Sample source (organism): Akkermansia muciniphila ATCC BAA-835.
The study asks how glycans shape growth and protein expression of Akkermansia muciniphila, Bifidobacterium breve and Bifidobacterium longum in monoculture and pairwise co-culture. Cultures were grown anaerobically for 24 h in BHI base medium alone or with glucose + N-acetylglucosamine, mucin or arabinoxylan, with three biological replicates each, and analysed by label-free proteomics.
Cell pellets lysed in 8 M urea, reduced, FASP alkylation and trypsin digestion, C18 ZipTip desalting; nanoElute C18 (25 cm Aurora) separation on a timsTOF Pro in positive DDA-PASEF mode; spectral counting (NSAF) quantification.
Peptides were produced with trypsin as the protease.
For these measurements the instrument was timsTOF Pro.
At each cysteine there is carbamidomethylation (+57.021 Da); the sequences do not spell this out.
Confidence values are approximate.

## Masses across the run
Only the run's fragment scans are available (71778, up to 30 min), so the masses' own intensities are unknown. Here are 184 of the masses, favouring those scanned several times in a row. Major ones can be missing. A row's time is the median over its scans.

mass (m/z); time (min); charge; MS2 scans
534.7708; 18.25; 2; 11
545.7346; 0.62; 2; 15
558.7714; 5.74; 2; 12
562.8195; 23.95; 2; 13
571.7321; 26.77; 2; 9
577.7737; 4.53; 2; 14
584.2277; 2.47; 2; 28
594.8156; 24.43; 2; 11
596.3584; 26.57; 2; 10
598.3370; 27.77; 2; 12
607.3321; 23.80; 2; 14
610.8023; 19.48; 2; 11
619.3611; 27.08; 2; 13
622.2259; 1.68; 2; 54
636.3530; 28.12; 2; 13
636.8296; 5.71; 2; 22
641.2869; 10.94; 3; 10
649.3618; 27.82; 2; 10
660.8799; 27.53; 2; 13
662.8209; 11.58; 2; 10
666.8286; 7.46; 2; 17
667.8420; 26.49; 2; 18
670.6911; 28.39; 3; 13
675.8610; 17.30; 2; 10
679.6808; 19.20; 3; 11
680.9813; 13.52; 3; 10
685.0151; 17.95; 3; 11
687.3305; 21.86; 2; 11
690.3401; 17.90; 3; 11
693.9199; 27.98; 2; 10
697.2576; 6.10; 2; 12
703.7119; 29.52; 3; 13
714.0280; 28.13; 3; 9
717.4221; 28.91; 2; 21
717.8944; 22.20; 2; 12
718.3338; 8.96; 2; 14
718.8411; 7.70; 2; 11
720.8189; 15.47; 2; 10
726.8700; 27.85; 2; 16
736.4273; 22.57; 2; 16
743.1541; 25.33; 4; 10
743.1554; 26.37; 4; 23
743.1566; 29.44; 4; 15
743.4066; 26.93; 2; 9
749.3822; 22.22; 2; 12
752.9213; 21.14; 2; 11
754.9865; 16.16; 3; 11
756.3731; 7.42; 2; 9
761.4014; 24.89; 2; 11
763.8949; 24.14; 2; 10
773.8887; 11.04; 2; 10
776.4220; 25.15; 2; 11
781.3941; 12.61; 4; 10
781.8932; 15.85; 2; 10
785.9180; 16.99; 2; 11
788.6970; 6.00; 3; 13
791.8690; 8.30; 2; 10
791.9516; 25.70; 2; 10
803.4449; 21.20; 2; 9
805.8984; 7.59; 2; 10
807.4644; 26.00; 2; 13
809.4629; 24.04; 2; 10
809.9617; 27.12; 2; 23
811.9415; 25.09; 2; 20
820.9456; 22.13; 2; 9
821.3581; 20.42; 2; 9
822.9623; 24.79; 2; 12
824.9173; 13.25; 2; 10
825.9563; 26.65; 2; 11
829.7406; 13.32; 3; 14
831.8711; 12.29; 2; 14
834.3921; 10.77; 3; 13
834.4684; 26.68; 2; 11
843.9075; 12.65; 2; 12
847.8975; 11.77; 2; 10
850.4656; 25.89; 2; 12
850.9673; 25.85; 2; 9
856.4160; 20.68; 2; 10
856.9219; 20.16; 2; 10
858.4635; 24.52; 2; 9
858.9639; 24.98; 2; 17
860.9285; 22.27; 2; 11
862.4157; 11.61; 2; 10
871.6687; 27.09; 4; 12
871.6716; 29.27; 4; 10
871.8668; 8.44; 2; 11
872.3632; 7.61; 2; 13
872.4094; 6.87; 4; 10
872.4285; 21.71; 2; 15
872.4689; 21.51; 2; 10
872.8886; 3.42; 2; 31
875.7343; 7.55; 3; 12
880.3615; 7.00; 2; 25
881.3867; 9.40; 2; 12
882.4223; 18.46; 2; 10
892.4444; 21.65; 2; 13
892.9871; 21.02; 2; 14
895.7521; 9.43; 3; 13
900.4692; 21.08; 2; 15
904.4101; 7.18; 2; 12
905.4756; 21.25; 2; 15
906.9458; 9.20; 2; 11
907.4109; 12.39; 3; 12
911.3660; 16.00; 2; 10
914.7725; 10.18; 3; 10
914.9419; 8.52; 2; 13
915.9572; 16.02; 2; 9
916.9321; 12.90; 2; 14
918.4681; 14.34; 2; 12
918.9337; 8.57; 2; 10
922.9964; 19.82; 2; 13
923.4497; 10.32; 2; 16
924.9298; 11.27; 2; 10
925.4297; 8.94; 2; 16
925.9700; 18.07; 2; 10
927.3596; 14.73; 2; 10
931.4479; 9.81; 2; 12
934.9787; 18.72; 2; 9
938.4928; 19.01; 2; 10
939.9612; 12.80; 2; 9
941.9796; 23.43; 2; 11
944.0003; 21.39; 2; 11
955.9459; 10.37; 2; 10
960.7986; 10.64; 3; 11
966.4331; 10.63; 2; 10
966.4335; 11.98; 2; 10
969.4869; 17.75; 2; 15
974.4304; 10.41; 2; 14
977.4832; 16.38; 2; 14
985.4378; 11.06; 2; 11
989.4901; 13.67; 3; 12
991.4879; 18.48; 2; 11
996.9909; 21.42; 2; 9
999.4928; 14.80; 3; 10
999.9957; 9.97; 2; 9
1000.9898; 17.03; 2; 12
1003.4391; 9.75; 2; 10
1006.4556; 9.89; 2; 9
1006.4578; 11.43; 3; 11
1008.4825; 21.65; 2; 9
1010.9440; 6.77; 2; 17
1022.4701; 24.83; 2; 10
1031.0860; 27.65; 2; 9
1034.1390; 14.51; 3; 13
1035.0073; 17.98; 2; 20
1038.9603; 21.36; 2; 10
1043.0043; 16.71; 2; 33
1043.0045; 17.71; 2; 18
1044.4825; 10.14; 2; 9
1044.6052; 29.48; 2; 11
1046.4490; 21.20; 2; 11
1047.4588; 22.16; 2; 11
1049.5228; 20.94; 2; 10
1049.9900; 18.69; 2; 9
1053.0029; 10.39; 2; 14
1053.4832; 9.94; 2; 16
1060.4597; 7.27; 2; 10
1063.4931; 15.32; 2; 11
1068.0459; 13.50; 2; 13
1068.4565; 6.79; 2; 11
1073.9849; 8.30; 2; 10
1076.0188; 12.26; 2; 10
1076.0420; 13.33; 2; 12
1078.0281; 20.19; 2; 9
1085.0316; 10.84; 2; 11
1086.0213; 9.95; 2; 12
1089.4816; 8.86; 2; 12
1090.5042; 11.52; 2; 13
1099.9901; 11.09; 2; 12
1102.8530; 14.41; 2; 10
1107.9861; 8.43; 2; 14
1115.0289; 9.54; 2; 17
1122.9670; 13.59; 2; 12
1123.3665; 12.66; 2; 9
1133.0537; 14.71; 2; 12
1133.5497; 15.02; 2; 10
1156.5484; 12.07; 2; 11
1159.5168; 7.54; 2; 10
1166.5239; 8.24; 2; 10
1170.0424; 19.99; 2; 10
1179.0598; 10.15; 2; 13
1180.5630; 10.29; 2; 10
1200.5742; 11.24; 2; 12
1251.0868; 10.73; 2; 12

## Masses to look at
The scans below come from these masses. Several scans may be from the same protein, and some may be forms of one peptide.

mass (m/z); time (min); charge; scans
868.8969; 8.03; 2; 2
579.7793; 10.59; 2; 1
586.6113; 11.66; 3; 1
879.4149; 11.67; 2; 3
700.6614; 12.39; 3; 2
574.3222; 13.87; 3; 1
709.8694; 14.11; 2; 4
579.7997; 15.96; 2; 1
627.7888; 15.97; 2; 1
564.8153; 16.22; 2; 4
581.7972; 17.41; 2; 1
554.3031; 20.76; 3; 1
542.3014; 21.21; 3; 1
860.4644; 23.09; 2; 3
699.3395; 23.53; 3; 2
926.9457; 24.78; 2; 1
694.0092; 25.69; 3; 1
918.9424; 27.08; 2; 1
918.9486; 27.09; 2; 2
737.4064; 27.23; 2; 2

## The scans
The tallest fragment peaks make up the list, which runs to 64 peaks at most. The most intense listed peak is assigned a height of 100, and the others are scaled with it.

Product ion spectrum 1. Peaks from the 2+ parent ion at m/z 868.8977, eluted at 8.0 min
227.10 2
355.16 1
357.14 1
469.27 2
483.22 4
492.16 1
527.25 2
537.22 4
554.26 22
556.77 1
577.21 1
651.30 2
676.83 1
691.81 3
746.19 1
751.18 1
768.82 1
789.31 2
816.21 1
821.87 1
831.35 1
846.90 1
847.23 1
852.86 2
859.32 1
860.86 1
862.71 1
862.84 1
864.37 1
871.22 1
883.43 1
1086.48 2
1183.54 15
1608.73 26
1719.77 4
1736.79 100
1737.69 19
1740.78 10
Top candidate: GAPEQAPPDSGTCPPQK
Match probability: 0.90
Assignments:
ion	m/z
b4	355.16
y4	469.27
b5	483.22
b6	554.26
b7	651.30
y13++	691.81
y10	1086.48
y11	1183.54
y15	1608.73
precursor	1736.79

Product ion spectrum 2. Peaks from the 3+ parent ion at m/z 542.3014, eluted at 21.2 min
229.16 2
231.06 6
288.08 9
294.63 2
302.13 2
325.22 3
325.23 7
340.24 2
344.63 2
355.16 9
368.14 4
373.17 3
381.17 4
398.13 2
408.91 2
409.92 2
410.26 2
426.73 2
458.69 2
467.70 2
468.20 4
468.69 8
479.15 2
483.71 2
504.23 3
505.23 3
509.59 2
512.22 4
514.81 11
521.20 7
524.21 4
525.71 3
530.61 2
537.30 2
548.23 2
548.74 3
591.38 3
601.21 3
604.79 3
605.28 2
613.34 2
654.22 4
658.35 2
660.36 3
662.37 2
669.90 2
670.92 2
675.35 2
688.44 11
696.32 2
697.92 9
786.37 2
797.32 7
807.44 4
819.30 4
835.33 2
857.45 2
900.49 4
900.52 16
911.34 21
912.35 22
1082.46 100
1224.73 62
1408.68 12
Top candidate: DDGLPVKPDPALFLK
Match probability: 0.99
Assignments:
ion	m/z
b2	231.06
b3	288.08
int. PDPA	381.17
y9++	514.81
int. PVKPD	537.30
y5	591.38
y6	688.44
y13++	697.92
y8	900.52
y11	1224.73

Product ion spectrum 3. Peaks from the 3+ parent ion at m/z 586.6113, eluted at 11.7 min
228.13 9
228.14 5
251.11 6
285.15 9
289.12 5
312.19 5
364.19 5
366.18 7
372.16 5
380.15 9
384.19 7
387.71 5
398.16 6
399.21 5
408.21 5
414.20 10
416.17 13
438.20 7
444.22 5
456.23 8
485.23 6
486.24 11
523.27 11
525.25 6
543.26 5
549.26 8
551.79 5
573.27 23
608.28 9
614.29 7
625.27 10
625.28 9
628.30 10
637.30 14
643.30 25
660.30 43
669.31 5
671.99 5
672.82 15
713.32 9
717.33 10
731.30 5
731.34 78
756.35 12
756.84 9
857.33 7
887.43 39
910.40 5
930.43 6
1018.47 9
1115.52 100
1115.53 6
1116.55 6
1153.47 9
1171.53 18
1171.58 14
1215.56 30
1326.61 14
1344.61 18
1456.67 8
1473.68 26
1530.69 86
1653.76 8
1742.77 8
Top candidate: NLGEAGTPMGVASSSSHR
Match probability: 0.99
Assignments:
ion	m/z
b2	228.13
b3	285.15
y7++	366.18
y3	399.21
b4	414.20
y9++	444.22
int. PMGVA	456.23
b5	485.23
y4	486.24
int. PMGVAS	543.26
y11-H2O++	549.26
y5	573.27
y13-H2O++	628.30
y13++	637.30
b7	643.30
y6	660.30
y14++	672.82
y7-H2O	713.32
y7	731.34
y16-H2O++	756.84
y9	887.43
b10-H2O	910.40
y10	1018.47
y11	1115.53
y14-H2O	1326.61
y14	1344.61
y15-NH3	1456.67
y15	1473.68
y16	1530.69

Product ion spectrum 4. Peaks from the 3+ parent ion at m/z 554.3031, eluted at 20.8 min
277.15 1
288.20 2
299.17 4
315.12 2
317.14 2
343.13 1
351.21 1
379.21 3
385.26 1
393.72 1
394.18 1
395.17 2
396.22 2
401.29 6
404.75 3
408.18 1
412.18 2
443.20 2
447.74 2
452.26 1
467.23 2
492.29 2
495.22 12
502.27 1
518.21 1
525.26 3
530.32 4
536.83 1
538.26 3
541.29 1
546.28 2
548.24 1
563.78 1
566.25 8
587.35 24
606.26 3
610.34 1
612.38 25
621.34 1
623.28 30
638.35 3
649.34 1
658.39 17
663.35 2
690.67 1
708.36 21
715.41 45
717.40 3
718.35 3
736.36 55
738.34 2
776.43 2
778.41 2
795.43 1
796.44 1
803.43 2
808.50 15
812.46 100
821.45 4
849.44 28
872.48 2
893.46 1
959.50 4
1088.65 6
Top candidate: DLEHAGLLPGAGELIR
Match probability: 0.99
Assignments:
ion	m/z
y2	288.20
int. HAGL	379.21
int. EHAG	395.17
y3	401.29
int. PGAGE	412.18
a4	467.23
b4	495.22
b10++	502.27
int. PGAGEL	525.26
y4	530.32
a5	538.26
b5-H2O	548.24
b5	566.25
y5	587.35
b6	623.28
y6	658.39
a7	708.36
y7	715.41
b7-H2O	718.35
b7	736.36
y8-NH3	795.43
y8	812.46
a8	821.45
b8	849.44

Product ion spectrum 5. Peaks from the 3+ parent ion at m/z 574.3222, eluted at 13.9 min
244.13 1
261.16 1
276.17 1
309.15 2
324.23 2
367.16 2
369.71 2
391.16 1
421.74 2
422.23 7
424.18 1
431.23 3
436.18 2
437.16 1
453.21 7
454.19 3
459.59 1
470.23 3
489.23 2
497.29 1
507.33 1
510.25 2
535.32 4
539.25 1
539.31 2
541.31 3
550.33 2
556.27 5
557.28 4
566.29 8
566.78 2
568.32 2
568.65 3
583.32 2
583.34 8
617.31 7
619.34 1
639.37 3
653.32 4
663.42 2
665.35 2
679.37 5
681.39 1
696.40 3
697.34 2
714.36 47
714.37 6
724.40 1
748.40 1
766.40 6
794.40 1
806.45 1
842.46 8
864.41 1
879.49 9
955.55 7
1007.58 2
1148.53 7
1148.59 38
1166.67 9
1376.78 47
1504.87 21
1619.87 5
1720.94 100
Top candidate: TDKPNPLLKPWQQR
Match probability: 0.99
Assignments:
ion	m/z
int. DK	244.13
int. PNP	309.15
y6++	421.74
int. PNPL	422.23
y3	431.23
int. PNPLL	535.32
b5-NH3	539.25
b5	556.27
precursor-H2O+++	568.32
precursor-NH3+++	568.65
y9++	583.34
y4	617.31
b6	653.32
int. PNPLLK	663.42
y5-NH3	697.34
y5	714.36
b7-H2O	748.40
b7	766.40
y6	842.46
b8	879.49
y7	955.55
b9	1007.58
y11	1376.78
y12	1504.87
precursor	1720.94

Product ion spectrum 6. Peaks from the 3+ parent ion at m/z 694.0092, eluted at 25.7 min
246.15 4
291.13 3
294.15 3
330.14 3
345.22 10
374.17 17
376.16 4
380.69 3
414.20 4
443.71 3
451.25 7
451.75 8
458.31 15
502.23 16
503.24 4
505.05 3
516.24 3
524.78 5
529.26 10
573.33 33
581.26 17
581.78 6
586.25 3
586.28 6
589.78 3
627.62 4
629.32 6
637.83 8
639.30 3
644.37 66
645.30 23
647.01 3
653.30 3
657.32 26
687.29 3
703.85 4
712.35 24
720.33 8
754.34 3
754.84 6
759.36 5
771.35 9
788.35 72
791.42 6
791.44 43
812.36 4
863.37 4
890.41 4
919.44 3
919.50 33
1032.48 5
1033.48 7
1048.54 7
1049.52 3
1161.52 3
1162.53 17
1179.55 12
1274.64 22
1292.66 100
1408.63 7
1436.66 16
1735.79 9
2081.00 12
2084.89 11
Top candidate: DKGDLGAMPFEQFADLVAR
Match probability: 0.99
Assignments:
ion	m/z
y2	246.15
y3	345.22
int. PFE	374.17
y4	458.31
int. PFEQ	502.23
y9++	524.78
b5	529.26
y5	573.33
b11++	581.26
b6	586.28
a7	629.32
y11-H2O++	637.83
b7-H2O	639.30
y6	644.37
b12++	645.30
b7	657.32
y12++	712.35
int. PFEQFA	720.33
b14++	754.34
b14++ isotope	754.84
b8	788.35
y7	791.44
y8	919.50
b10	1032.48
b10 isotope	1033.48
y9	1048.54
b11	1161.52
y11-H2O	1274.64
y11	1292.66
b13	1436.66
b16	1735.79

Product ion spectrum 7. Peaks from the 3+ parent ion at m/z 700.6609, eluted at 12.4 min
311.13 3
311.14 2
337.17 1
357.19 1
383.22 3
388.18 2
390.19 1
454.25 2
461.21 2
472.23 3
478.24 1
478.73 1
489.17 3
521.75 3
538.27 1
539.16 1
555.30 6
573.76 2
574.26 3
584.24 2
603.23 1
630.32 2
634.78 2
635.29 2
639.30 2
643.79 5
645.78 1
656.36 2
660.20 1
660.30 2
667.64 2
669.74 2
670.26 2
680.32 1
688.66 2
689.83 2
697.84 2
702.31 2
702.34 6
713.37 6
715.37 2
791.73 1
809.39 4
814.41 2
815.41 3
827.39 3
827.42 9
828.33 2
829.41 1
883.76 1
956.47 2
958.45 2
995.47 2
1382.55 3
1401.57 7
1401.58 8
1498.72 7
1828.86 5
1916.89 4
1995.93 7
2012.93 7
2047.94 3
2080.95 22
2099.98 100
Top candidate: SPSGCLVLEDSQNGTTAAHR
Match probability: 0.99
Assignments:
ion	m/z
b4-H2O	311.13
y7++	357.19
y3	383.22
y4	454.25
y9++	478.24
b5	489.17
y10++	521.75
y5-NH3	538.27
y5	555.30
b6-H2O	584.24
y12-H2O++	634.78
y12-NH3++	635.29
y18+++	639.30
y12++	643.79
y6	656.36
y7	713.37
y8-H2O	809.39
b8	814.41
y8	827.42
y18++	958.45
y14	1498.72
y17	1828.86
y19-NH3	1995.93
y19	2012.93
precursor	2099.98

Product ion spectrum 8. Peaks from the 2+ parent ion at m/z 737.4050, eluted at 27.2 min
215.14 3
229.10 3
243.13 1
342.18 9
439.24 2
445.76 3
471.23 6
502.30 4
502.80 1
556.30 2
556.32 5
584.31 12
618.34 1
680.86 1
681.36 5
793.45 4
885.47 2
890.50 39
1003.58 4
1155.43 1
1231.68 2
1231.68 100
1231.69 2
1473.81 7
Top candidate: LEPMLPGLSTLFR
Match probability: 0.90
Assignments:
ion	m/z
a2	215.14
int. PM	229.10
b2	243.13
int. PML	342.18
y8++	445.76
b4	471.23
y9++	502.30
a5	556.32
b5	584.31
y12++	680.86
b6	681.36
y7	793.45
y8	890.50
y9	1003.58
y11	1231.68
precursor	1473.81

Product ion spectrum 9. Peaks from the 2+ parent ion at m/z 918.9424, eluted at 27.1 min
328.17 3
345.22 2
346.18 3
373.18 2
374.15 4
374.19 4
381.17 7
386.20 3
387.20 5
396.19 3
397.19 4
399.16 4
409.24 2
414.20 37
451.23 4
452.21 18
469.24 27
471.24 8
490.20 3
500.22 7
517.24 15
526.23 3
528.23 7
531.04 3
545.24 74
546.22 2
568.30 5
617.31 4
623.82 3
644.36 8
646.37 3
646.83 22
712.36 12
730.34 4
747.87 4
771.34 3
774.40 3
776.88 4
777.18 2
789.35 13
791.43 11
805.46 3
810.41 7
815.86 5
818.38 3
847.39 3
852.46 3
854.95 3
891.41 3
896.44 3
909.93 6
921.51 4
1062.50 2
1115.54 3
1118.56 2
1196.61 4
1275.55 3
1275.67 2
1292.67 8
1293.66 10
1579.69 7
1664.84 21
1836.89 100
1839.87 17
Relative to scan 6, the neutral mass is about 243.14 Da lighter. Shared peaks include that scan's y3, y7, y11 and y12++. Moved by the same mass: that scan's b10 to 789.35 (b8 here).
Top candidate: GDLGAMPFEQFADLVAR
Match probability: 0.90
Assignments:
ion	m/z
y3	345.22
b5-H2O	396.19
b5	414.20
a6	517.24
b6	545.24
y11++	646.83
y12++	712.36
y13++	747.87
b8-H2O	771.34
y7-NH3	774.40
b8	789.35
y7	791.43
precursor-H2O++	909.93
y11	1292.67
y15	1664.84
precursor	1836.89

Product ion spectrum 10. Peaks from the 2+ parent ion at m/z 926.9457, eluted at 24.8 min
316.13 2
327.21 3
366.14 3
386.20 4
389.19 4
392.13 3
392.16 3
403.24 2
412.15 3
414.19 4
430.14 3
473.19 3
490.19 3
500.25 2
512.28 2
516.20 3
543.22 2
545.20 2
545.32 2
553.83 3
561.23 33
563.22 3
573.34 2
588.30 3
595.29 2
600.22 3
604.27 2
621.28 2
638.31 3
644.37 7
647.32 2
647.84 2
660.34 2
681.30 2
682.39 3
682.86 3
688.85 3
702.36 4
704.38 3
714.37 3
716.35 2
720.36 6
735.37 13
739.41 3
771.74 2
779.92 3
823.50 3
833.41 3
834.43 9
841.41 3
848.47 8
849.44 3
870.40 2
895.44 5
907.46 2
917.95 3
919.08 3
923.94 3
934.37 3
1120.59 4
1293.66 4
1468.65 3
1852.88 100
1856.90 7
Relative to scan 9, the neutral mass is about 16.01 Da heavier. The peaks in common include that scan's b5. Moved by the same mass, divided by the ion's charge: that scan's b6 to 561.23, y12++ to 720.36.
Top candidate: GDLGAM[Oxidation]PFEQFADLVAR
Match probability: 0.90
Assignments:
ion	m/z
b5	414.19
b6-H2O	543.22
b6	561.23
y5	573.34
y6	644.37
y12++	720.36
b9-CH4SO	870.40
precursor-H2O++	917.95

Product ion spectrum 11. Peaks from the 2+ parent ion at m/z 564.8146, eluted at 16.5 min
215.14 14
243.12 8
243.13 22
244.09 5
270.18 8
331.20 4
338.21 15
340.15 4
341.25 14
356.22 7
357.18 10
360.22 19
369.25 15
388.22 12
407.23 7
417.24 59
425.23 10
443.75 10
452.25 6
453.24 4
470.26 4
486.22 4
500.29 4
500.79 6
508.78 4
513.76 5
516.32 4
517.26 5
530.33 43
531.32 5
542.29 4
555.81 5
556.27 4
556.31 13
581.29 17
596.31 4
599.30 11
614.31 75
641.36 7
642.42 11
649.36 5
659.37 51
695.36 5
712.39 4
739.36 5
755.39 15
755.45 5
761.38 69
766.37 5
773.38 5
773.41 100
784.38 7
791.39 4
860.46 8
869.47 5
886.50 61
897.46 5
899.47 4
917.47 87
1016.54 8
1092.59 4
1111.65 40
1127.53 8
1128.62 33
Top candidate: ELLNEIGGVGK
Match probability: 0.99
Assignments:
ion	m/z
a2	215.14
b2	243.13
int. NE	244.09
b3-H2O	338.21
b3	356.22
int. LNE	357.18
y4	360.22
y5	417.24
y9++	443.75
b4-H2O	452.25
b4-NH3	453.24
b4	470.26
y10++	500.29
y6	530.33
precursor-H2O++	555.81
precursor-NH3++	556.31
b5-H2O	581.29
b5	599.30
y7-H2O	641.36
y7	659.37
b6-NH3	695.36
b6	712.39
y8	773.41
y9-NH3	869.47
y9	886.50
precursor	1128.62
Probably co-isolated: LVGVFPEGPSK (2+), giving b3 270.18, y3 331.20, b4 369.25, y4 388.22, b5 516.32, y5 517.26, y6 614.31, y7 761.38, y9 917.47, y10 1016.54

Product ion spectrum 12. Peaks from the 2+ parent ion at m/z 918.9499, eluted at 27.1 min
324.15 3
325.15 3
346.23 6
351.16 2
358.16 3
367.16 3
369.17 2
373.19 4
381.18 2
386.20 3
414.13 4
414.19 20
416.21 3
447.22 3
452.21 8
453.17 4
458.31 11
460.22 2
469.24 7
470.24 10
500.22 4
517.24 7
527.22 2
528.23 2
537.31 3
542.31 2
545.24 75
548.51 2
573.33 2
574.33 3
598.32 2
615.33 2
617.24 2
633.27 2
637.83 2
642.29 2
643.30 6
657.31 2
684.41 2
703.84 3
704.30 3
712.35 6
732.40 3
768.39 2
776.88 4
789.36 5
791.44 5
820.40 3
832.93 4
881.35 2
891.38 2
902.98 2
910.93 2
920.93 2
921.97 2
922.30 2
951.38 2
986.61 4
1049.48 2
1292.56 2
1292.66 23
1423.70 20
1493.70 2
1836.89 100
Same precursor as scan 9 and at about the same time. Recurring here: that scan's b5, b6, b8, y7, y11 and y12++.
Top candidate: GDLGAMPFEQFADLVAR
Match probability: 0.99
Assignments:
ion	m/z
b4-H2O	325.15
a5	386.20
b5	414.19
int. FADL	447.22
y4	458.31
a6	517.24
b6-H2O	527.22
b6	545.24
y5	573.33
y11-H2O++	637.83
b7	642.29
y12-NH3++	703.84
y12++	712.35
b8	789.36
y7	791.44
y15++	832.93
y11	1292.66
y12	1423.70
precursor	1836.89

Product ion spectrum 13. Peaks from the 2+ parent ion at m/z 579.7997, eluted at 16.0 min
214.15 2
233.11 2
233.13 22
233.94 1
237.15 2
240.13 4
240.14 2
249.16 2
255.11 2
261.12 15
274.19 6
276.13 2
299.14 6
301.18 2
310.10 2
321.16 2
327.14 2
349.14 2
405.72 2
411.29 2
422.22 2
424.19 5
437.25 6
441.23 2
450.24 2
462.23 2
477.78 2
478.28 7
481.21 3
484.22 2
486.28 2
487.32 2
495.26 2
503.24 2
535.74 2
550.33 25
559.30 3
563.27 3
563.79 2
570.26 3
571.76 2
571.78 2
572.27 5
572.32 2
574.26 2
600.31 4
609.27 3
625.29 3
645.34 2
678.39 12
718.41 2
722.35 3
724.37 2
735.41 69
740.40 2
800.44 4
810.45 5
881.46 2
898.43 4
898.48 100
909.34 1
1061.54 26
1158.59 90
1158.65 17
Top candidate: PYYGQIYVR
Match probability: 0.99
Assignments:
ion	m/z
a2	233.13
b2	261.12
y2	274.19
int. YY	327.14
b3	424.19
y3	437.25
y7-NH3++	441.23
b4	481.21
y4	550.33
b5	609.27
y5	678.39
b6	722.35
y6	735.41
y7-NH3	881.46
y7	898.48
y8	1061.54
precursor	1158.59

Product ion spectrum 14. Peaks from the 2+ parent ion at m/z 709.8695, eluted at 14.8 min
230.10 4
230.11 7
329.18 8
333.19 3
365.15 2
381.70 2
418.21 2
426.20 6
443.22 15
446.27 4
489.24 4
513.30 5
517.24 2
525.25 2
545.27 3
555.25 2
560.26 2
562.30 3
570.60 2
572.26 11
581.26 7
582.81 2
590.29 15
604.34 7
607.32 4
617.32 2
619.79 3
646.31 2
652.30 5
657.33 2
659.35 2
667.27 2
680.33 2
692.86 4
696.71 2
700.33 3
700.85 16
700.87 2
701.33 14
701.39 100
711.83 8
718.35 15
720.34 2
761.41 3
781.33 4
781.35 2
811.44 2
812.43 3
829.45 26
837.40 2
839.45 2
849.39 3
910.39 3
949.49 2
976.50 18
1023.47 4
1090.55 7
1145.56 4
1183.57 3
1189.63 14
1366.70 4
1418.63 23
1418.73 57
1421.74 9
Top candidate: TQVNFQPGTLASR
Match probability: 0.99
Assignments:
ion	m/z
b2	230.11
b3	329.18
y3	333.19
b4-NH3	426.20
b4	443.22
y4	446.27
int. QVNF	489.24
a5	562.30
b5	590.29
y6	604.34
y12++	659.35
b6-H2O	700.33
precursor-H2O++	700.87
b6-NH3	701.33
y7	701.39
b6	718.35
y8-H2O	811.44
y8-NH3	812.43
y8	829.45
y9	976.50
y10	1090.55
y11	1189.63
precursor	1418.73

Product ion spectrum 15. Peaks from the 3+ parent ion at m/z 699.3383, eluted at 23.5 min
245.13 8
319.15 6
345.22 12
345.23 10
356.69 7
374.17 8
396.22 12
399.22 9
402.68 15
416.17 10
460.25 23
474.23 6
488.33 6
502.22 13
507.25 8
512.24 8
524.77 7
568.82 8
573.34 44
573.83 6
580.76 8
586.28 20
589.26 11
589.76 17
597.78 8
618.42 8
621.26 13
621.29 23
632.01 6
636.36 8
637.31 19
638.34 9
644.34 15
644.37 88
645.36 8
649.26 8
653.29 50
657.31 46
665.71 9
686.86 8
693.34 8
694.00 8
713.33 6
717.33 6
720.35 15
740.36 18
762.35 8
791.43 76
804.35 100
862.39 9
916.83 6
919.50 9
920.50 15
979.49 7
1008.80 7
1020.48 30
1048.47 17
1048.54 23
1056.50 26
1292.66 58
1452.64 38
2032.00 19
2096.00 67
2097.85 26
Relative to scan 6, this peptide measures about 15.99 Da heavier. Recurring here: scan 6's y3, y5, y6, y7, y8, y9, y9++ and y11. Moved by the same mass, divided by the ion's charge: that scan's b8 to 804.35, b10 to 1048.47, b11++ to 589.26, b12++ to 653.29, b13 to 1452.64.
Top candidate: DKGDLGAM[Oxidation]PFEQFADLVAR
Match probability: 0.99
Assignments:
ion	m/z
int. PF	245.13
y3	345.23
int. PFE	374.17
y7++	396.22
int. ADLV	399.22
b8++	402.68
b4	416.17
y8++	460.25
int. PFEQ	502.22
b5-NH3	512.24
y9++	524.77
y5	573.34
b11-NH3++	580.76
b6	586.28
b11++	589.26
y6	644.37
b12++	653.29
b7	657.31
precursor-H2O+++	693.34
y12++	720.35
b8-CH4SO	740.36
b14++	762.35
y7	791.43
b8	804.35
y8	919.50
a10	1020.48
b10	1048.47
y9	1048.54
y11	1292.66
b13	1452.64
precursor	2096.00

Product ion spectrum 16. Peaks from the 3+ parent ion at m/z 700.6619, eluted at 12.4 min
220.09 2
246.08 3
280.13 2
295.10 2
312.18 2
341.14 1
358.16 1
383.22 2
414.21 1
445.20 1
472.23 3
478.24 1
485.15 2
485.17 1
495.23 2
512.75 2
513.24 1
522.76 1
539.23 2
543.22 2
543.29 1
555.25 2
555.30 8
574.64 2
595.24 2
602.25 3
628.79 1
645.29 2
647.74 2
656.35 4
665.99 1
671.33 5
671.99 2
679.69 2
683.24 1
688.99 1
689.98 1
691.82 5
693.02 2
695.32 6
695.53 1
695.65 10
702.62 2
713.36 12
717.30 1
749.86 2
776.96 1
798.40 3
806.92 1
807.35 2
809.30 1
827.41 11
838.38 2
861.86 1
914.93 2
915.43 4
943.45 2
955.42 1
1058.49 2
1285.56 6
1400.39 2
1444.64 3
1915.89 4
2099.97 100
The same precursor as scan 7 and at about the same time. Shared peaks include scan 7's y3, y5, y6, y7, y8 and y9++.
Top candidate: SPSGCLVLEDSQNGTTAAHR
Match probability: 0.99
Assignments:
ion	m/z
y2	312.18
int. LED	358.16
y3	383.22
y8++	414.21
y9++	478.24
y10-H2O++	512.75
y10-NH3++	513.24
y5	555.30
b6	602.25
y6	656.35
y13-NH3++	691.82
y7	713.36
y14++	749.86
y8	827.41
y17++	914.93
y17++ isotope	915.43
b9	943.45
b10	1058.49
b14	1444.64
y18	1915.89
precursor	2099.97

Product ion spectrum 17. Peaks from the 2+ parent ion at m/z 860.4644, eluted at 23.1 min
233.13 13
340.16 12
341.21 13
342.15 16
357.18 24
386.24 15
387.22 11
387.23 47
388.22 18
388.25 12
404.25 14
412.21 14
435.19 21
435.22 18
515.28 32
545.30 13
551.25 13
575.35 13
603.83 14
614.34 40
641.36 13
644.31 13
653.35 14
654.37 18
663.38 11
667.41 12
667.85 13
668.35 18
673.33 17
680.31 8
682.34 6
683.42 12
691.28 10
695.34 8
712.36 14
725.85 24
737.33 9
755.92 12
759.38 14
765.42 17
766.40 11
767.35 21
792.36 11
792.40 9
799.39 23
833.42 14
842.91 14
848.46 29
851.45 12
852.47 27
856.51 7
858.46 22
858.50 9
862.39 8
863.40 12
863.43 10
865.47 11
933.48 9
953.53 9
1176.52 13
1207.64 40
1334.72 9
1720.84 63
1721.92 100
Top candidate: no peptide assigned

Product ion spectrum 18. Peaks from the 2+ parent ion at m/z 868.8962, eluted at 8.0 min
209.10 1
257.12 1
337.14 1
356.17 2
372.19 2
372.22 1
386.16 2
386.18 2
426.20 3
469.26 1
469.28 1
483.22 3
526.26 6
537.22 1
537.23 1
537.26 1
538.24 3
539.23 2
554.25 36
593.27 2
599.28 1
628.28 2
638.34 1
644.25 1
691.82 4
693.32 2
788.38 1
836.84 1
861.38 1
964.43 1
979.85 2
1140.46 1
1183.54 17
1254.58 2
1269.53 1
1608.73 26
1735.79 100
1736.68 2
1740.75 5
Same precursor as scan 1 and at about the same time. Recurring here: scan 1's b5, b6, y4, y11, y13++ and y15.
Top candidate: GAPEQAPPDSGTCPPQK
Match probability: 0.90
Assignments:
ion	m/z
y4	469.28
b5	483.22
a6	526.26
b6-NH3	537.23
b6	554.25
y13++	691.82
y11	1183.54
y12	1254.58
y15	1608.73

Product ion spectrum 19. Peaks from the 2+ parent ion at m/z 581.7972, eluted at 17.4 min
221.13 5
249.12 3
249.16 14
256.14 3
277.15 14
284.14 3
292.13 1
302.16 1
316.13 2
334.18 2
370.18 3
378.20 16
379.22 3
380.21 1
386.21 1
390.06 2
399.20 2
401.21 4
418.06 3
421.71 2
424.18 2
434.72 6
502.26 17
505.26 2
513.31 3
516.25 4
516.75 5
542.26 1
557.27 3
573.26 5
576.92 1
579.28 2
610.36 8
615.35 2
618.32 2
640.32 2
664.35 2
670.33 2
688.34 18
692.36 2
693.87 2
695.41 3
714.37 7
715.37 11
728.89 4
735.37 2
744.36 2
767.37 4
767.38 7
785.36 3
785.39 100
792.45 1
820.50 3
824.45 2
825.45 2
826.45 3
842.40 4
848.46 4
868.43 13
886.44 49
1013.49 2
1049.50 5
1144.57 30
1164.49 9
Top candidate: LYTPWTPER
Match probability: 0.99
Assignments:
ion	m/z
a2	249.16
b2	277.15
int. PW	284.14
b3	378.20
y3	401.21
y7-H2O++	434.72
y4	502.26
y8-H2O++	516.25
y8-H2O++ isotope	516.75
y5-H2O	670.33
y5	688.34
b6-H2O	744.36
y6-H2O	767.38
y6	785.39
y7-H2O	868.43
y7	886.44
y8	1049.50

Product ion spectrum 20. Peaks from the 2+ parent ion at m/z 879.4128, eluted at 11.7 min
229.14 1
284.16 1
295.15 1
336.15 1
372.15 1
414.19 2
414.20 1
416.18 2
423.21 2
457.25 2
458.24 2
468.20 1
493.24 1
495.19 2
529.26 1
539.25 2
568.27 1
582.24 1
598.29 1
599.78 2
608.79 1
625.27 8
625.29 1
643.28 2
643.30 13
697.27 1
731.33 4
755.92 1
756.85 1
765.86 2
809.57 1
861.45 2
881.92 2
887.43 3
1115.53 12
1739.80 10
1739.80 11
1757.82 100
The same neutral mass as scan 3, in a different charge state and at about the same time. The peaks in common include that scan's b4, b7, y7, y9 and y11.
Top candidate: NLGEAGTPMGVASSSSHR
Match probability: 0.90
Assignments:
ion	m/z
y2-NH3	295.15
b4	414.20
b5-NH3	468.20
y12-H2O++	599.78
y12++	608.79
b7-H2O	625.29
y6-NH3	643.28
b7	643.30
y7	731.33
y16-H2O++	756.85
y16++	765.86
y9	887.43
y11	1115.53
precursor	1757.82

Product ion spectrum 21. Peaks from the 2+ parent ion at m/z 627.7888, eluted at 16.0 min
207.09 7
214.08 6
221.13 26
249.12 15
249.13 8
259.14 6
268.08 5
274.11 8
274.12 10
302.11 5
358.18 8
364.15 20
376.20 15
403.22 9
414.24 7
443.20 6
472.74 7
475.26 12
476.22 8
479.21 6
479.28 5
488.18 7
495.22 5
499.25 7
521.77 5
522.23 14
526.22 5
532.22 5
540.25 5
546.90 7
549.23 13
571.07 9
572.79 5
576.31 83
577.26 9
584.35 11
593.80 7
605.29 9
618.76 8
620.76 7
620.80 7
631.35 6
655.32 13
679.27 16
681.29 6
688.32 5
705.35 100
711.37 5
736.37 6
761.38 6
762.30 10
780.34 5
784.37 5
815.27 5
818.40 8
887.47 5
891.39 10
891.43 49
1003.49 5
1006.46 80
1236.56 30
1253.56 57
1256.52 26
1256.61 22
Top candidate: TFDWETVNSR
Match probability: 0.99
Assignments:
ion	m/z
a2	221.13
b2	249.12
int. DW-CO	274.12
int. DW	302.11
y3-H2O	358.18
b3	364.15
y3	376.20
y4	475.26
y8-NH3++	495.22
b4-H2O	532.22
y5	576.31
y9++	577.26
b5	679.27
y6-NH3	688.32
y6	705.35
b6-H2O	762.30
y7	891.43
y8	1006.46

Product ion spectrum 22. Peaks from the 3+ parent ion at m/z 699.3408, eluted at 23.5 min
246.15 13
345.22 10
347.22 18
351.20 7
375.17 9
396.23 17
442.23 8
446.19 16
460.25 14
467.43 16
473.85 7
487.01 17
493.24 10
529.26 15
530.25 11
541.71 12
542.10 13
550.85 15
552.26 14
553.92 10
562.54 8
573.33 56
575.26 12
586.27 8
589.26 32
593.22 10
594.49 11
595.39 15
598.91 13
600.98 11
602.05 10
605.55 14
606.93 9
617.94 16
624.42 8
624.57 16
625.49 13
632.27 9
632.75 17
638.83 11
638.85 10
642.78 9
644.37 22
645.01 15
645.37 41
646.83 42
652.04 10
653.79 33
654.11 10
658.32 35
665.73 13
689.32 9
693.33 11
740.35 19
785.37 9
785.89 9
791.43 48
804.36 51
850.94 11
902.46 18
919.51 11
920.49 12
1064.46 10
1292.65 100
The same precursor as scan 15 and at about the same time. Recurring here: that scan's y3, y5, y6, y7, y7++, y8, y8++ and y11.
Top candidate: DKGDLGAM[Oxidation]PFEQFADLVAR
Match probability: 0.90
Assignments:
ion	m/z
y2	246.15
y3	345.22
y7++	396.23
y8++	460.25
b5	529.26
y5	573.33
b6	586.27
b11++	589.26
y6	644.37
y11++	646.83
precursor-H2O+++	693.33
b8-CH4SO	740.35
y7	791.43
b8	804.36
y8-NH3	902.46
y8	919.51
y11	1292.65

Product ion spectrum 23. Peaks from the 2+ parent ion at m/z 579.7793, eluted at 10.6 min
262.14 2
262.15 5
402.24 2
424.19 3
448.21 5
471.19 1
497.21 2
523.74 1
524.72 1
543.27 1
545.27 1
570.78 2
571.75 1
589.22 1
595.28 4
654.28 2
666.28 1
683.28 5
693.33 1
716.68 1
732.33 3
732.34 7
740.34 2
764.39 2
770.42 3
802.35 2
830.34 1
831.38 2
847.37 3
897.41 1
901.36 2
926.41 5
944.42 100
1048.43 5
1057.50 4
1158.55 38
Top candidate: TIPDHFADSR
Match probability: 0.99
Assignments:
ion	m/z
y2	262.15
y7++	424.19
y4	448.21
int. DHFA	471.19
int. PDHF	497.21
precursor-H2O++	570.78
y5	595.28
int. PDHFAD	683.28
b6-H2O	693.33
y6	732.34
y7-NH3	830.34
y7	847.37
b8	897.41
y8-H2O	926.41
y8	944.42
y9	1057.50
precursor	1158.55

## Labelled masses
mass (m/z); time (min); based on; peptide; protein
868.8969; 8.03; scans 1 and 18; GAPEQAPPDSGTCPPQK; Uncharacterized protein (B2UMZ7)
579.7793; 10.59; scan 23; TIPDHFADSR; HAD-superfamily hydrolase, subfamily IA, variant 3 (B2UL57)
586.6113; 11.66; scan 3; NLGEAGTPMGVASSSSHR; HAD-superfamily hydrolase, subfamily IA, variant 3 (B2UL57)
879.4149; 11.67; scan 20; NLGEAGTPMGVASSSSHR; HAD-superfamily hydrolase, subfamily IA, variant 3 (B2UL57)
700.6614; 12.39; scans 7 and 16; SPSGCLVLEDSQNGTTAAHR; HAD-superfamily hydrolase, subfamily IA, variant 3 (B2UL57)
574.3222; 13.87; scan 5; TDKPNPLLKPWQQR; Uncharacterized protein (B2UMZ7)
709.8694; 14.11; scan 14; TQVNFQPGTLASR; Uncharacterized protein (B2UMZ7)
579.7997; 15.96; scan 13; PYYGQIYVR; Uncharacterized protein (B2UMZ7)
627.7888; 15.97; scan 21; TFDWETVNSR; HAD-superfamily hydrolase, subfamily IA, variant 3 (B2UL57)
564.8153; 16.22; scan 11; ELLNEIGGVGK; Uncharacterized protein (B2UMZ7)
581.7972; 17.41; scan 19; LYTPWTPER; Uncharacterized protein (B2UMZ7)
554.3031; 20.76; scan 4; DLEHAGLLPGAGELIR; HAD-superfamily hydrolase, subfamily IA, variant 3 (B2UL57)
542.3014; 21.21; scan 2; DDGLPVKPDPALFLK; HAD-superfamily hydrolase, subfamily IA, variant 3 (B2UL57)
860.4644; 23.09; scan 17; unassigned; -
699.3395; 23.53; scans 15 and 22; DKGDLGAM[Oxidation]PFEQFADLVAR; thrS
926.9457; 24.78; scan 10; GDLGAM[Oxidation]PFEQFADLVAR; thrS
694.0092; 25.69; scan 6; DKGDLGAMPFEQFADLVAR; thrS
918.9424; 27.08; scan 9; GDLGAMPFEQFADLVAR; thrS
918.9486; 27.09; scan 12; GDLGAMPFEQFADLVAR; thrS
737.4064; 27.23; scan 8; LEPMLPGLSTLFR; Uncharacterized protein (B2UMZ7)

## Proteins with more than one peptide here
- Scans 1, 5, 8, 11, 13, 14, 18 and 19: 7 peptides of Uncharacterized protein (Amuc_0364, B2UMZ7). These scans cover residues 43-59, 89-97, 136-148, 183-195, 201-209, 292-305 and 449-459 of its 526 residues.
- Scans 2, 3, 4, 7, 16, 20, 21 and 23: 6 peptides of HAD-superfamily hydrolase, subfamily IA, variant 3 (Amuc_1509, B2UL57). These scans cover residues 2-11, 86-95, 103-136, 158-172 and 180-199 of its 231 residues.
- Scans 6, 9, 10, 12, 15 and 22: 2 peptides of Threonine--tRNA ligase (thrS, B2UMJ4). These scans cover residues 601-619 of its 630 residues.